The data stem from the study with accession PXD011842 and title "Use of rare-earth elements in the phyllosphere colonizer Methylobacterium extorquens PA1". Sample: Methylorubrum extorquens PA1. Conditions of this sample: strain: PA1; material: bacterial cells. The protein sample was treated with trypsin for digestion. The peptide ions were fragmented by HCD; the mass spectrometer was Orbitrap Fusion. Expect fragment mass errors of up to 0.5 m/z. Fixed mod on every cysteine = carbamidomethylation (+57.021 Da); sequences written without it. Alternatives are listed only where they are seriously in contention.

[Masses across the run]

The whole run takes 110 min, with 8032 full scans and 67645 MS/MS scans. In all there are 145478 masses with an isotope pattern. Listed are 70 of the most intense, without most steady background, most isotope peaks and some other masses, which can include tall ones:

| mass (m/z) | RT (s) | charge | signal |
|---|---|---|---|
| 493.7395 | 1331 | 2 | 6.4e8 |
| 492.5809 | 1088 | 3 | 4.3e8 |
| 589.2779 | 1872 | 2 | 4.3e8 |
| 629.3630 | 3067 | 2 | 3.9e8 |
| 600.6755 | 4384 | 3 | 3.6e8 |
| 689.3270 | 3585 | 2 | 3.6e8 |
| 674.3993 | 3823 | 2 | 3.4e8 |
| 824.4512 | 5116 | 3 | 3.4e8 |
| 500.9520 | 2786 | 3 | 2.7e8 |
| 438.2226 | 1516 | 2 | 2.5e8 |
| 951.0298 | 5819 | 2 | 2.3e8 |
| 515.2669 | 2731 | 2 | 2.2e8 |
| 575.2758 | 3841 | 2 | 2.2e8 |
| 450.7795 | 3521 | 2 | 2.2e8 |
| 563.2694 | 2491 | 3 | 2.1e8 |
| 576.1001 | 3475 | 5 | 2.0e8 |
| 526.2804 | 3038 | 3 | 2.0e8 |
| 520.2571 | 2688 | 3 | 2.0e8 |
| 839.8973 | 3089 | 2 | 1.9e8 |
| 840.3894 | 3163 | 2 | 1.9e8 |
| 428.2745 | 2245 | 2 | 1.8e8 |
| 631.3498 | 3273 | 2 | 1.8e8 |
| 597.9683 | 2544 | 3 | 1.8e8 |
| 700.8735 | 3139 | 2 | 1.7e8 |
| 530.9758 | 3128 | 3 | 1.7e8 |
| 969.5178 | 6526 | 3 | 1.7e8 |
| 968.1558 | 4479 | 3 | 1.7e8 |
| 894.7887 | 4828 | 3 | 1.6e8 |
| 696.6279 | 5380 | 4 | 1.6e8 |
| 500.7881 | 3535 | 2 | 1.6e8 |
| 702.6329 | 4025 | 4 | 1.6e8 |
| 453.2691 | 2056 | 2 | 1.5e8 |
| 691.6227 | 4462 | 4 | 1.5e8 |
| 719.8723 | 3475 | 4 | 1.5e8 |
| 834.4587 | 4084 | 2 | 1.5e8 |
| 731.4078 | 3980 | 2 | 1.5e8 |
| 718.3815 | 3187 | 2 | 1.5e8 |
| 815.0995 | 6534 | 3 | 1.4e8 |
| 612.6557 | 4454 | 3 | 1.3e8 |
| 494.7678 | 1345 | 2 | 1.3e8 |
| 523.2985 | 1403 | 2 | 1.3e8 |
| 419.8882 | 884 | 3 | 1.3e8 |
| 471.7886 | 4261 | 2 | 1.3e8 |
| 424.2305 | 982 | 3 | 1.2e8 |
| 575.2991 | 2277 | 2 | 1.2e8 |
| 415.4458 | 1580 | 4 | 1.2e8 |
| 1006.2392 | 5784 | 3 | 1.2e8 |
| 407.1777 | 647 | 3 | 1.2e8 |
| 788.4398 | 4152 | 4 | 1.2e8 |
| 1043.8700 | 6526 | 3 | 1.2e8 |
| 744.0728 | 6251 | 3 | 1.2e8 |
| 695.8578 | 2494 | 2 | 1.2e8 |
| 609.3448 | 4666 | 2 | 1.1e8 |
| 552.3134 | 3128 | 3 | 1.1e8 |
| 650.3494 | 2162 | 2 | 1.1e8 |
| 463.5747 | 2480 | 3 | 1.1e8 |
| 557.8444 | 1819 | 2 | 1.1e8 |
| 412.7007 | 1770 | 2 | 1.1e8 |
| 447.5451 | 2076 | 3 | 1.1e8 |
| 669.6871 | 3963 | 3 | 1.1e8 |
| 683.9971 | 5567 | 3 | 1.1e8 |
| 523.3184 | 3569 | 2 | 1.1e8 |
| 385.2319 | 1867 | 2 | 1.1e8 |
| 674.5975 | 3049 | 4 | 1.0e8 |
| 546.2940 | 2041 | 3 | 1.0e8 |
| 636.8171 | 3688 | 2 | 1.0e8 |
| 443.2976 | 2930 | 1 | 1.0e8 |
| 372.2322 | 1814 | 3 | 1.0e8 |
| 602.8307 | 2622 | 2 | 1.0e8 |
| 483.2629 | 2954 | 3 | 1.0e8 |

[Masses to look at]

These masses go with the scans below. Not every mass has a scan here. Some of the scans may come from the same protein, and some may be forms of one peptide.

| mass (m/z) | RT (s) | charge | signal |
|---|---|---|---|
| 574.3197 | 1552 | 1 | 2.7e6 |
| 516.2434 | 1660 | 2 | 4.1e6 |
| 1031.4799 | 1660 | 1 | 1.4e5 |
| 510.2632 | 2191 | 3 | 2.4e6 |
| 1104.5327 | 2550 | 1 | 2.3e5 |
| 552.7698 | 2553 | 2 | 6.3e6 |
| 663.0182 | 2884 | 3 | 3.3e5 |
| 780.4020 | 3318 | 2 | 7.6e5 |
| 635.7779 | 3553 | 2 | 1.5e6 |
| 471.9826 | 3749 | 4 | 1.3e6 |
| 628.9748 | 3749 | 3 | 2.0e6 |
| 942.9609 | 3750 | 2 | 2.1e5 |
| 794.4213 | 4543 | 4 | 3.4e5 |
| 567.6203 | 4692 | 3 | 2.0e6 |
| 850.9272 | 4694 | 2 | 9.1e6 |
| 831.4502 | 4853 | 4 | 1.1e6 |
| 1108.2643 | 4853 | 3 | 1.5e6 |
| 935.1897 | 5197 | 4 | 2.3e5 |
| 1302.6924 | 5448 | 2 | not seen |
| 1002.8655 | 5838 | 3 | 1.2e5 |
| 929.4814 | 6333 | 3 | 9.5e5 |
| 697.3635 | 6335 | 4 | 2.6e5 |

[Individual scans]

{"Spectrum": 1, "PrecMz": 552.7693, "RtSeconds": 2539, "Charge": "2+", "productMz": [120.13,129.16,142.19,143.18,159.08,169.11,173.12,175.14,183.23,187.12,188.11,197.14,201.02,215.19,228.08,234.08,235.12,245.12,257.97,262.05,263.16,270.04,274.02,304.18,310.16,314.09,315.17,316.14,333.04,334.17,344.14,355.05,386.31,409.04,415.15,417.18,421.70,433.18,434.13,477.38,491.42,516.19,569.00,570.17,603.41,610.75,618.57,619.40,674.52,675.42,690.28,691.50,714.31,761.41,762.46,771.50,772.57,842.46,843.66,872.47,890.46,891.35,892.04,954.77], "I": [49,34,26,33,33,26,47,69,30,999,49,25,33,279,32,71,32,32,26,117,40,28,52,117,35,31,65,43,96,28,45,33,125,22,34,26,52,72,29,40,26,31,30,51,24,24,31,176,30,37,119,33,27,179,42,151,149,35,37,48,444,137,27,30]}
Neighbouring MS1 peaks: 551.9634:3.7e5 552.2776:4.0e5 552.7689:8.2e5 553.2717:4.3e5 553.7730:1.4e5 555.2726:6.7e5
Candidate sequences:
* TIEAAWEER (very high)
From: 2,3,4,5-tetrahydropyridine-2,6-dicarboxylate N-succinyltransferase (dapD, A9W317, Methylorubrum extorquens)
Interpreted peaks:
* 187.12 = a2
* 890.46 = y7
* 215.19 = b2
* 761.41 = y6
* 619.40 = y4
* 891.35 = y7 13C
* 690.28 = y5
* 304.18 = y2
* 433.18 = y3
* 175.14 = y1
* 872.47 = y7-H2O
* 344.14 = b3
* 762.46 = y6 13C
* 310.16 = y4^2
* 159.08 = W immonium
* 434.13 = y3 13C
* 197.14 = b2-H2O

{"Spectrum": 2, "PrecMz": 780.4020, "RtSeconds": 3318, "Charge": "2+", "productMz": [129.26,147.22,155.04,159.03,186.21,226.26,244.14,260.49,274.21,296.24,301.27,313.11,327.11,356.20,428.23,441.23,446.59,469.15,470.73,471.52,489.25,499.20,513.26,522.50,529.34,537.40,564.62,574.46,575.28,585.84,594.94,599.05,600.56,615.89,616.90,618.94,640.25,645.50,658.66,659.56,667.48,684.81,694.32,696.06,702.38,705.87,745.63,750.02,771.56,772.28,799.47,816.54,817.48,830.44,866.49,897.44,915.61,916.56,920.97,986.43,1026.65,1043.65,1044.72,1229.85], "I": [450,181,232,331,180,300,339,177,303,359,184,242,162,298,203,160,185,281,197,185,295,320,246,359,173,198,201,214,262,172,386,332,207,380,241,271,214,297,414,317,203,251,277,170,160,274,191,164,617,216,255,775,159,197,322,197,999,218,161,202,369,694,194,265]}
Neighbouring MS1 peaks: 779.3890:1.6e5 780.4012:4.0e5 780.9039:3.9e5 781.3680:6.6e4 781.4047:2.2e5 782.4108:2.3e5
Candidate sequences:
* AGDSWQVNQWLKK (very high)
From: 2,3,4,5-tetrahydropyridine-2,6-dicarboxylate N-succinyltransferase (dapD, A9W317, Methylorubrum extorquens)
Interpreted peaks:
* 915.61 = y7
* 816.54 = y6
* 1043.65 = y8
* 771.56 = precursor-H2O^2
* 129.26 = b2 or y1-H2O
* 1026.65 = y8-NH3
* 522.50 = y8^2
* 244.14 = b3
* 159.03 = W immonium
* 499.20 = b5-H2O
* 489.25 = a5
* 1229.85 = y9
* 799.47 = y6-NH3
* 313.11 = b4-H2O
* 916.56 = y7 13C
* 574.46 = y4
* 986.43 = b9
* 830.44 = a8
* 1044.72 = y8 13C
* 147.22 = y1
* 702.38 = y5
* 817.48 = y6 13C

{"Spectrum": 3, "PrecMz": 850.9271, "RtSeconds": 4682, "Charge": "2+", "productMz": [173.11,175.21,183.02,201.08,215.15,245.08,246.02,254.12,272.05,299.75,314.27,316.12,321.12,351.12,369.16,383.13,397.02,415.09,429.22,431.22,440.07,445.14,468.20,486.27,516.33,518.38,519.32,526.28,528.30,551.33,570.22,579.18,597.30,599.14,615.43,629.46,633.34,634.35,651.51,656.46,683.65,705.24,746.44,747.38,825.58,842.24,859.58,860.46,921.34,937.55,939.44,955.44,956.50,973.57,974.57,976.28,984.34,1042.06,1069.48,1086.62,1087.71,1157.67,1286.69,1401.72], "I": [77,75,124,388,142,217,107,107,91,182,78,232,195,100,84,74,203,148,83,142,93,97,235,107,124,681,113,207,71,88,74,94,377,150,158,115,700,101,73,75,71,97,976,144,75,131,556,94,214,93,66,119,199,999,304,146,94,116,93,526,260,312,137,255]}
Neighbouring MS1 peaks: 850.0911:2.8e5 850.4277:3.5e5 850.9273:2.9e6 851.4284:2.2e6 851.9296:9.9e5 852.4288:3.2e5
Candidate sequences:
* EAVDEALNLLDSGQAR (very high)
From: 2,3,4,5-tetrahydropyridine-2,6-dicarboxylate N-succinyltransferase (dapD, A9W317, Methylorubrum extorquens)
Interpreted peaks:
* 973.57 = y9
* 746.44 = y7
* 633.34 = y6
* 518.38 = y5
* 859.58 = y8
* 1086.62 = y10
* 201.08 = b2
* 597.30 = b6-H2O
* 1157.67 = y11
* 974.57 = y9 13C
* 1087.71 = y10 13C
* 1401.72 = y13
* 526.28 = b5-H2O
* 956.50 = y9-NH3
* 615.43 = b6
* 415.09 = b4
* 747.38 = y7 13C
* 431.22 = y4
* 1286.69 = y12
* 842.24 = precursor-H2O^2
* 516.33 = a5
* 955.44 = b9
* 519.32 = y5 13C
* 634.35 = y6 13C
* 860.46 = y8 13C
* 937.55 = b9-H2O
* 173.11 = a2
* 825.58 = b8-NH3
* 175.21 = y1
* 570.22 = y11-H2O^2

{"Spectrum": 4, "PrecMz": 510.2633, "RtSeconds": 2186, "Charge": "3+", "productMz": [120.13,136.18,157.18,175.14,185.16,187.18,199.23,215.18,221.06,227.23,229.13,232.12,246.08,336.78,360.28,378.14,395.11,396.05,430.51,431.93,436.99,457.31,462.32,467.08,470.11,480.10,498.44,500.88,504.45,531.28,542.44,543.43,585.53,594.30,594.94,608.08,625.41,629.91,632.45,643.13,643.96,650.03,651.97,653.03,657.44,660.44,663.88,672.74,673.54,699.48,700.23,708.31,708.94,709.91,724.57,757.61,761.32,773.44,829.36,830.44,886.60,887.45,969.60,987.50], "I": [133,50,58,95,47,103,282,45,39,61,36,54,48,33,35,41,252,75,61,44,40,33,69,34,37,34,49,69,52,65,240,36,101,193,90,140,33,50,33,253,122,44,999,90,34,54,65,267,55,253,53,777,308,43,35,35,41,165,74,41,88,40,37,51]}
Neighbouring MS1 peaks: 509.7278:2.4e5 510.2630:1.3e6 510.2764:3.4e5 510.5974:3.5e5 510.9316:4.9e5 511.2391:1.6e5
Candidate sequences:
* IIDRTTGETFYGR (very high)
From: 2,3,4,5-tetrahydropyridine-2,6-dicarboxylate N-succinyltransferase (dapD, A9W317, Methylorubrum extorquens)
Interpreted peaks:
* 651.97 = y11^2
* 708.31 = y12^2
* 199.23 = a2
* 699.48 = y12-H2O^2
* 643.13 = y5 or y11-H2O^2
* 395.11 = y3
* 542.44 = y4
* 594.30 = y10^2
* 120.13 = F immonium
* 585.53 = y10-H2O^2
* 175.14 = y1
* 886.60 = b8
* 396.05 = y3 13C
* 829.36 = y7
* 227.23 = b2
* 232.12 = y2
* 987.50 = b9
* 136.18 = Y immonium
* 498.44 = b4
* 830.44 = y7 13C
* 887.45 = b8 13C
* 543.43 = y4 13C
* 757.61 = b7
* 625.41 = y5-H2O

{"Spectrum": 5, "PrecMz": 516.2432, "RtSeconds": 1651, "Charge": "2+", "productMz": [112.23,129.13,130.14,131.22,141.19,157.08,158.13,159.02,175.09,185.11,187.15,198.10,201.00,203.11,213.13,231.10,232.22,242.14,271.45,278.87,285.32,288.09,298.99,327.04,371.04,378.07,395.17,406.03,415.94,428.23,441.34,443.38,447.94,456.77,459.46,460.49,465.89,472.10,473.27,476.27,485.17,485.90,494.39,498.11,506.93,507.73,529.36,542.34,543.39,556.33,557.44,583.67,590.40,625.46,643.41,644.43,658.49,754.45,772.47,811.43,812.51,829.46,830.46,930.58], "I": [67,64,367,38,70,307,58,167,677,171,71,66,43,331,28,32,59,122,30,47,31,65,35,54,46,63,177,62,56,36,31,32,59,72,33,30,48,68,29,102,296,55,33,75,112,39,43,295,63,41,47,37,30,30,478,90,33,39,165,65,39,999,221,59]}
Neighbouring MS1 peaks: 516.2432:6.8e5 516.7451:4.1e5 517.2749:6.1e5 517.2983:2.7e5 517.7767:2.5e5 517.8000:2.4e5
Compared with scan 4, this peptide measures about 497.30 Da lighter. The peaks in common include that scan's y3, y4 and y7.
Candidate sequences:
* TTGETFYGR (very high)
From: 2,3,4,5-tetrahydropyridine-2,6-dicarboxylate N-succinyltransferase (dapD, A9W317, Methylorubrum extorquens)
Interpreted peaks:
* 829.46 = y7
* 175.09 = y1 or a2
* 643.41 = y5
* 203.11 = b2
* 157.08 = y1-H2O
* 542.34 = y4
* 830.46 = y7 13C
* 395.17 = y3
* 185.11 = b2-H2O
* 772.47 = y6
* 242.14 = b3-H2O
* 644.43 = y5 13C
* 811.43 = y7-H2O
* 543.39 = y4 13C
* 930.58 = y8
* 754.45 = y6-H2O
* 625.46 = y5-H2O

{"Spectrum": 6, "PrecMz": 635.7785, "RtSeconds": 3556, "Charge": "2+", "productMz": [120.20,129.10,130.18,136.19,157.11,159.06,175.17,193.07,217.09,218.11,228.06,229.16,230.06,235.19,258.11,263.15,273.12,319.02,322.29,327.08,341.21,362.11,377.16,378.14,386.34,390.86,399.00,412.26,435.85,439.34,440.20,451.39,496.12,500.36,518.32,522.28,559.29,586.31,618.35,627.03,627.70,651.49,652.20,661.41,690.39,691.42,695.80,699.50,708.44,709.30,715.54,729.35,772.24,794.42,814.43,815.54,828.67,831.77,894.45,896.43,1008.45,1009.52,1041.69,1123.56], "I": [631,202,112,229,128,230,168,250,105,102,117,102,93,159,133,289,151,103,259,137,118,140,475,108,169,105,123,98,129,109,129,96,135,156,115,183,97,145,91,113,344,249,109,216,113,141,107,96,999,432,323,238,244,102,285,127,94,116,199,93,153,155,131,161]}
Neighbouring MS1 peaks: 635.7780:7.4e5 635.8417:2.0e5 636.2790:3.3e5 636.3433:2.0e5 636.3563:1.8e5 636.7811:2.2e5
Candidate sequences:
* FDNWGEAEFR (very high)
From: 2,3,4,5-tetrahydropyridine-2,6-dicarboxylate N-succinyltransferase (dapD, A9W317, Methylorubrum extorquens)
Interpreted peaks:
* 708.44 = y6
* 377.16 = b3
* 709.30 = y6 13C
* 627.70 = precursor-NH3^2
* 263.15 = b2
* 322.29 = y2
* 651.49 = y5
* 159.06 = W immonium
* 894.45 = y7
* 522.28 = y4
* 175.17 = y1
* 1123.56 = y9
* 235.19 = a2
* 1008.45 = y8
* 157.11 = y1-H2O
* 690.39 = y6-H2O
* 627.03 = precursor-H2O^2
* 378.14 = b3 13C
* 451.39 = y3

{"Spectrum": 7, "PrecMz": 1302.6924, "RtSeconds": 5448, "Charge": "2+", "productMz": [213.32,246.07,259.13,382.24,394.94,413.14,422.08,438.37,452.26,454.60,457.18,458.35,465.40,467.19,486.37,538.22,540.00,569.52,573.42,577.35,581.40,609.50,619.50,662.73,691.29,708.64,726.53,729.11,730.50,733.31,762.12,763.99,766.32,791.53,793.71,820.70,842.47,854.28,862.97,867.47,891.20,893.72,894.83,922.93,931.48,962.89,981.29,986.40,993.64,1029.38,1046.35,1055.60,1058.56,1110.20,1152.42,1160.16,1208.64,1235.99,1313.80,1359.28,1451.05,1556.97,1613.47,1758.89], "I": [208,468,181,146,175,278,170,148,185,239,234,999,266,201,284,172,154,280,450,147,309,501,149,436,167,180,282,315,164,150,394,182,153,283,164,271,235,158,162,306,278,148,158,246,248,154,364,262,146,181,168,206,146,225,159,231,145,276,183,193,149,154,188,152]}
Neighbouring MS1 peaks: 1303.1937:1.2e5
Candidate sequences:
* AAGPVGGVVGGAVGAATGTVGGVLGVDPDAR (high)
From: Carboxylesterase (KEC54_12470, A0A1P8QUP8, Methylorubrum extorquens)
Interpreted peaks:
* 458.35 = y4
* 609.50 = b8
* 246.07 = y2
* 573.42 = y5
* 729.11 = y7
* 581.40 = a8
* 842.47 = y8
* 1055.60 = y11
* 708.64 = b9
* 1451.05 = b19
* 893.72 = b12

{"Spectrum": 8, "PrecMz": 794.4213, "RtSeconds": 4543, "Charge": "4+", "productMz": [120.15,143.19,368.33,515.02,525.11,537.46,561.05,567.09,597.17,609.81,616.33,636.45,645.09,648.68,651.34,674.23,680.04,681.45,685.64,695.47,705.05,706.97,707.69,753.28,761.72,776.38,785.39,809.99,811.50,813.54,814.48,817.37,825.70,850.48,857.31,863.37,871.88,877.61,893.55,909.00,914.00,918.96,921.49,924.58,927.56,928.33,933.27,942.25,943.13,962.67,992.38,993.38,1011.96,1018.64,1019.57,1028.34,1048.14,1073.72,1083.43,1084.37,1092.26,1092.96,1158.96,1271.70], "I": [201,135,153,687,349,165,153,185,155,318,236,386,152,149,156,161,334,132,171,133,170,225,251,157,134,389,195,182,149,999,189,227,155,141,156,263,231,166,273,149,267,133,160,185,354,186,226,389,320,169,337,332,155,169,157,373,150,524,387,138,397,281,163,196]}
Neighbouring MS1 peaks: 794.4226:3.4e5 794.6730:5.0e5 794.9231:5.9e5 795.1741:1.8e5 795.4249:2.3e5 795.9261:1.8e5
Candidate sequences:
* AAGPVGGVVGGAVGAATGTVGGVLGVDPDARREER (high)
From: Carboxylesterase (KEC54_12470, A0A1P8QUP8, Methylorubrum extorquens)
Interpreted peaks:
* 813.54 = y15^2
* 515.02 = y8^2
* 1092.26 = y22^2
* 942.25 = y18^2
* 1028.34 = y8 or y20^2
* 927.56 = y30^3
* 992.38 = y19^2 or b13
* 893.55 = b12
* 706.97 = y12^2
* 785.39 = y24^3 or y14^2
* 143.19 = b2
* 761.72 = y23^3

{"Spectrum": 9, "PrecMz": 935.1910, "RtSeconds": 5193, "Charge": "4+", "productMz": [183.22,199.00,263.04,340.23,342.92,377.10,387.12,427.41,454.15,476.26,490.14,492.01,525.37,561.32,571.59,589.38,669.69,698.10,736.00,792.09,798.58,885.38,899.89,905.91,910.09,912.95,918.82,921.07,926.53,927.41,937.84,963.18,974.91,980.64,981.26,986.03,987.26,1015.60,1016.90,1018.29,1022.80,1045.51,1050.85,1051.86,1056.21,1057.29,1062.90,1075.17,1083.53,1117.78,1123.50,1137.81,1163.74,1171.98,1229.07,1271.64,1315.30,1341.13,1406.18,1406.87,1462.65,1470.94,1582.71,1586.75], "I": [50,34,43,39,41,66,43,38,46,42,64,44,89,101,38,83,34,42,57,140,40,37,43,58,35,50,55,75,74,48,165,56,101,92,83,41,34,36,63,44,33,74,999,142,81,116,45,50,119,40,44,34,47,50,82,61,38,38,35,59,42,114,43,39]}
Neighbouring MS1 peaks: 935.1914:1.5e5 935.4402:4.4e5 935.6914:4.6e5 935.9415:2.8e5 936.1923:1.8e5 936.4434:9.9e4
Candidate sequences:
* LNDM[Oxidation]VPIEGGPGSSAWWDKVPSKFDNWGEAEFR (high)
From: 2,3,4,5-tetrahydropyridine-2,6-dicarboxylate N-succinyltransferase (dapD, A9W317, Methylorubrum extorquens)
Interpreted peaks:
* 1050.85 = y28^3
* 937.84 = y25^3
* 792.09 = y13^2
* 1083.53 = y29^3
* 974.91 = y26-NH3^3 or y26-H2O^3
* 561.32 = a5
* 980.64 = y26^3
* 589.38 = b5
* 1056.21 = y17^2
* 490.14 = b4
* 1271.64 = y21^2
* 963.18 = y16^2
* 1123.50 = y9
* 1582.71 = y13

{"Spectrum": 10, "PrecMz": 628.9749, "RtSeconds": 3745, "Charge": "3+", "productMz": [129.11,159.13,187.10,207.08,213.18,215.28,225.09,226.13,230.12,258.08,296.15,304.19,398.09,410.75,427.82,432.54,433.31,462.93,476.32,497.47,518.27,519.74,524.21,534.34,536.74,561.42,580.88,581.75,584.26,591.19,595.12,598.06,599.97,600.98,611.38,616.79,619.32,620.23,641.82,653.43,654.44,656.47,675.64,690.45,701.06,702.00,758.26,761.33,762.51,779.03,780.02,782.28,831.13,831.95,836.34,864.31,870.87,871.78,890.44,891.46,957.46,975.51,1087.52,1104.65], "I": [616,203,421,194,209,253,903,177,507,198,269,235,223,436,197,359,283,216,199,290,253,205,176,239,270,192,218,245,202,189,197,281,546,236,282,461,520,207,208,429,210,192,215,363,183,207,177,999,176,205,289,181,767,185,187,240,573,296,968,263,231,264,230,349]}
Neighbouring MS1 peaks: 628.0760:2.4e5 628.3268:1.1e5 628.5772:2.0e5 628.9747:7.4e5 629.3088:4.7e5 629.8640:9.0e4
Compared with scan 1, the neutral mass is about 780.38 Da heavier. The peaks in common include that scan's y2, y4, y5, y6 and y7.
Candidate sequences:
* SHADLEKTIEAAWEER (very high)
From: 2,3,4,5-tetrahydropyridine-2,6-dicarboxylate N-succinyltransferase (dapD, A9W317, Methylorubrum extorquens)
Interpreted peaks:
* 761.33 = y6
* 890.44 = y7
* 225.09 = b2
* 831.13 = y14^2
* 599.97 = y15^3
* 619.32 = y4
* 616.79 = y10^2
* 653.43 = b6
* 690.45 = y5
* 1104.65 = y9
* 296.15 = b3
* 891.46 = y7 13C
* 304.19 = y2
* 654.44 = b6 13C
* 620.23 = y4 13C
* 159.13 = W immonium
* 207.08 = b2-H2O
* 524.21 = b5
* 762.51 = y6 13C

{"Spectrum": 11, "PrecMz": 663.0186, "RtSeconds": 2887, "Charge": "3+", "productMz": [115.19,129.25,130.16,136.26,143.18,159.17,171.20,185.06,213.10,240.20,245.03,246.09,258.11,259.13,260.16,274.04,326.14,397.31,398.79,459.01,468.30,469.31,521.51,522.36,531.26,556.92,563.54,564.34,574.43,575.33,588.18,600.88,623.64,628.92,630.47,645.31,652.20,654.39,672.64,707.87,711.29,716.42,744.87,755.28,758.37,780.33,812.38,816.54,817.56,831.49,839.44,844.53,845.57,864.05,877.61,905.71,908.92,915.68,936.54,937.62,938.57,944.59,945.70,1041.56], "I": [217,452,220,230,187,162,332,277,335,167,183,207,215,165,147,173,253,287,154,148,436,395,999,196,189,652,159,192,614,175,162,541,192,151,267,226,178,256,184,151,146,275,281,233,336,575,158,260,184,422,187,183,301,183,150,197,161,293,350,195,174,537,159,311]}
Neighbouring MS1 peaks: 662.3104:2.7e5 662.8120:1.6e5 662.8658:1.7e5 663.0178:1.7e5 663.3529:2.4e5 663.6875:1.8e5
Compared with scan 2, this peptide measures about 427.24 Da heavier. The peaks in common include scan 2's y4, y6 and y7.
Candidate sequences:
* VAEKAGDSWQVNQWLKK (very high)
From: 2,3,4,5-tetrahydropyridine-2,6-dicarboxylate N-succinyltransferase (dapD, A9W317, Methylorubrum extorquens)
Interpreted peaks:
* 574.43 = y4
* 780.33 = y13^2
* 944.59 = y16^2 or b9
* 129.25 = y1-H2O
* 758.37 = b8
* 171.20 = b2
* 915.68 = y7
* 744.87 = y12^2
* 716.42 = y11^2
* 816.54 = y6
* 654.39 = b7-NH3
* 143.18 = a2
* 844.53 = y14^2
* 575.33 = y4 13C
* 159.17 = W immonium
* 908.92 = y15^2

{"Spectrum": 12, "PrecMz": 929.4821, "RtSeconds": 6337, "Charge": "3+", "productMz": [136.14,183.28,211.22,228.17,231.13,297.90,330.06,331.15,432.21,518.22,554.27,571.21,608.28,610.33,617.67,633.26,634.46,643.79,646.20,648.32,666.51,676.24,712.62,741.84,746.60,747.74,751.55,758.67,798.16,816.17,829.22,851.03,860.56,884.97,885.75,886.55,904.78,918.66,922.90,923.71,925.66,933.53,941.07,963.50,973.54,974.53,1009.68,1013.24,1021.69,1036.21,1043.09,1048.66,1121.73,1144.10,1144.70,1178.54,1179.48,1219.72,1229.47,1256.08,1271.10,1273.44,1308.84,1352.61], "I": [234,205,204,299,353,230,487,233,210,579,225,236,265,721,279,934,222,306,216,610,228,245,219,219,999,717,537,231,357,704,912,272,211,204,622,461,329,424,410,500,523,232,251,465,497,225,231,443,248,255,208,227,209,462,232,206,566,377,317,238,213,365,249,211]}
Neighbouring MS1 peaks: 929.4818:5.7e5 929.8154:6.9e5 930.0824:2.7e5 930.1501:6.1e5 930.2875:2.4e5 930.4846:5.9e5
Compared with scan 3, the neutral mass is about 1085.58 Da heavier. Recurring here: scan 3's y5, y6, y7 and y9.
Candidate sequences:
* AGISTATTGAVREAVDEALNLLDSGQAR (high)
From: 2,3,4,5-tetrahydropyridine-2,6-dicarboxylate N-succinyltransferase (dapD, A9W317, Methylorubrum extorquens)
Interpreted peaks:
* 746.60 = y7
* 633.26 = y6
* 518.22 = y5
* 1179.48 = y23^2
* 923.71 = precursor-H2O^3
* 973.54 = y9
* 1273.44 = y25^2
* 1229.47 = y24^2
* 643.79 = b14^2
* 228.17 = y2-H2O
* 851.03 = y16^2 or b18^2
* 608.28 = b13^2
* 974.53 = y9 13C
* 741.84 = b16-H2O^2 or y14-H2O^2
* 1271.10 = b26^2
* 1178.54 = b24^2

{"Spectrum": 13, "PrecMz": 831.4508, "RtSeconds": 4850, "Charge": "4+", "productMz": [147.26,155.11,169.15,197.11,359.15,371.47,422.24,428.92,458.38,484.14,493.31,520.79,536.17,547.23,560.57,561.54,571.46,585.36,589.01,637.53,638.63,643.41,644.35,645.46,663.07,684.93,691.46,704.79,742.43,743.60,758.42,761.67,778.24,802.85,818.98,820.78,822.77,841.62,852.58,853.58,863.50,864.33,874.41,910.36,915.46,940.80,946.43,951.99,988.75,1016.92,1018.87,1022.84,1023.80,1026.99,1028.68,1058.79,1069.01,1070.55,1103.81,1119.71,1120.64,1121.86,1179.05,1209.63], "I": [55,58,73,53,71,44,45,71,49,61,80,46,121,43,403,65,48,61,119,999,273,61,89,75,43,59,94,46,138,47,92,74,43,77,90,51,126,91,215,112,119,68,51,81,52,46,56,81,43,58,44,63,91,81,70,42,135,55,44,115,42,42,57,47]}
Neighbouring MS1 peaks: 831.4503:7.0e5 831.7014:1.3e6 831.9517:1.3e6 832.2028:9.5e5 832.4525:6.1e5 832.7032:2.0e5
Candidate sequences:
* VPPYSVVVSGTTPGKPLPDGTPGPGLYCAVIVK (high)
From: 2,3,4,5-tetrahydropyridine-2,6-dicarboxylate N-succinyltransferase (dapD, A9W317, Methylorubrum extorquens)
Interpreted peaks:
* 637.53 = y12^2
* 560.57 = y10^2
* 852.58 = y7
* 742.43 = b7
* 1069.01 = y21^2
* 822.77 = y16^2
* 589.01 = y11^2
* 1119.71 = y10
* 853.58 = y7 13C
* 841.62 = b8
* 169.15 = a2
* 1022.84 = y9
* 643.41 = b6
* 147.26 = y1
* 197.11 = b2
* 458.38 = y4
* 743.60 = b7 13C
* 1120.64 = y10 13C

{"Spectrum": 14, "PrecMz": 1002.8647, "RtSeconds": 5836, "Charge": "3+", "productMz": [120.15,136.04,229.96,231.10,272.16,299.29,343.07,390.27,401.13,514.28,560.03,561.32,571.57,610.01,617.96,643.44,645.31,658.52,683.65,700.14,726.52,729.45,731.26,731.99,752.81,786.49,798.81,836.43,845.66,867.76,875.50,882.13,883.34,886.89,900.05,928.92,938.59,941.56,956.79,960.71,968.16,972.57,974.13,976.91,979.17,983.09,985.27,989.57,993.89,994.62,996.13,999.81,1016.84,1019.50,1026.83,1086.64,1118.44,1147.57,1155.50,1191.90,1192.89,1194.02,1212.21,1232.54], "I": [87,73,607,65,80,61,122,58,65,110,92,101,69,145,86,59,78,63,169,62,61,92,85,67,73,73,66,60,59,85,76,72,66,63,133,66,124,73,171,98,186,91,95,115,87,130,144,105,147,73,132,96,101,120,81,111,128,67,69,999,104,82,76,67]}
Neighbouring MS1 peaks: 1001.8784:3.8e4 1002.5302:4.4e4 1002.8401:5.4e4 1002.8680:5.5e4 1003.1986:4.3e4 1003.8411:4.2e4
Candidate sequences: not identified

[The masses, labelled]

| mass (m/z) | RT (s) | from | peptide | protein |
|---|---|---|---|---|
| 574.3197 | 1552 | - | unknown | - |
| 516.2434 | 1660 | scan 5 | TTGETFYGR | dapD |
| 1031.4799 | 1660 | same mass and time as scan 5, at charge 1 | TTGETFYGR | dapD |
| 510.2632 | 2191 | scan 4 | IIDRTTGETFYGR | dapD |
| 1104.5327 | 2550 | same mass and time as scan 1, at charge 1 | TIEAAWEER | dapD |
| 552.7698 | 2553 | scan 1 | TIEAAWEER | dapD |
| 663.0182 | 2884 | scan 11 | VAEKAGDSWQVNQWLKK | dapD |
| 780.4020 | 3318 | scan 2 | AGDSWQVNQWLKK | dapD |
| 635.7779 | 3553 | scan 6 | FDNWGEAEFR | dapD |
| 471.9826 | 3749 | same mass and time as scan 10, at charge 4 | SHADLEKTIEAAWEER | dapD |
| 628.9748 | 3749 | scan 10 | SHADLEKTIEAAWEER | dapD |
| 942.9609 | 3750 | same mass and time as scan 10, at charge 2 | SHADLEKTIEAAWEER | dapD |
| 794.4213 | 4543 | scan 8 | AAGPVGGVVGGAVGAATGTVGGVLGVDPDARREER | Carboxylesterase (A0A1P8QUP8) |
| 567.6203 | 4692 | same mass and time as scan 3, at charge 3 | EAVDEALNLLDSGQAR | dapD |
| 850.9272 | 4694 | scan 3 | EAVDEALNLLDSGQAR | dapD |
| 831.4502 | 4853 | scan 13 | VPPYSVVVSGTTPGKPLPDGTPGPGLYCAVIVK | dapD |
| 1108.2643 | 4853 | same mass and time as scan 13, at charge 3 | VPPYSVVVSGTTPGKPLPDGTPGPGLYCAVIVK | dapD |
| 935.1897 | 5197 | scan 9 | LNDM[Oxidation]VPIEGGPGSSAWWDKVPSKFDNWGEAEFR | dapD |
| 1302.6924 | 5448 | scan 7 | AAGPVGGVVGGAVGAATGTVGGVLGVDPDAR | Carboxylesterase (A0A1P8QUP8) |
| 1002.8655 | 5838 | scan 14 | unknown | - |
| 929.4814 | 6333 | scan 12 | AGISTATTGAVREAVDEALNLLDSGQAR | dapD |
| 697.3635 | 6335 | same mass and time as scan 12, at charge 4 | AGISTATTGAVREAVDEALNLLDSGQAR | dapD |

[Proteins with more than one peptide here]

- Scans 1, 2, 3, 4, 5, 6, 9, 10, 11, 12 and 13: 11 peptides of 2,3,4,5-tetrahydropyridine-2,6-dicarboxylate N-succinyltransferase (dapD, A9W317, Methylorubrum extorquens). These scans cover residues 2-62, 70-102 and 217-262 of its 280 residues.
- Scans 7 and 8: 2 peptides of Carboxylesterase (KEC54_12470, A0A1P8QUP8, Methylorubrum extorquens). These scans cover residues 40-74 of its 89 residues.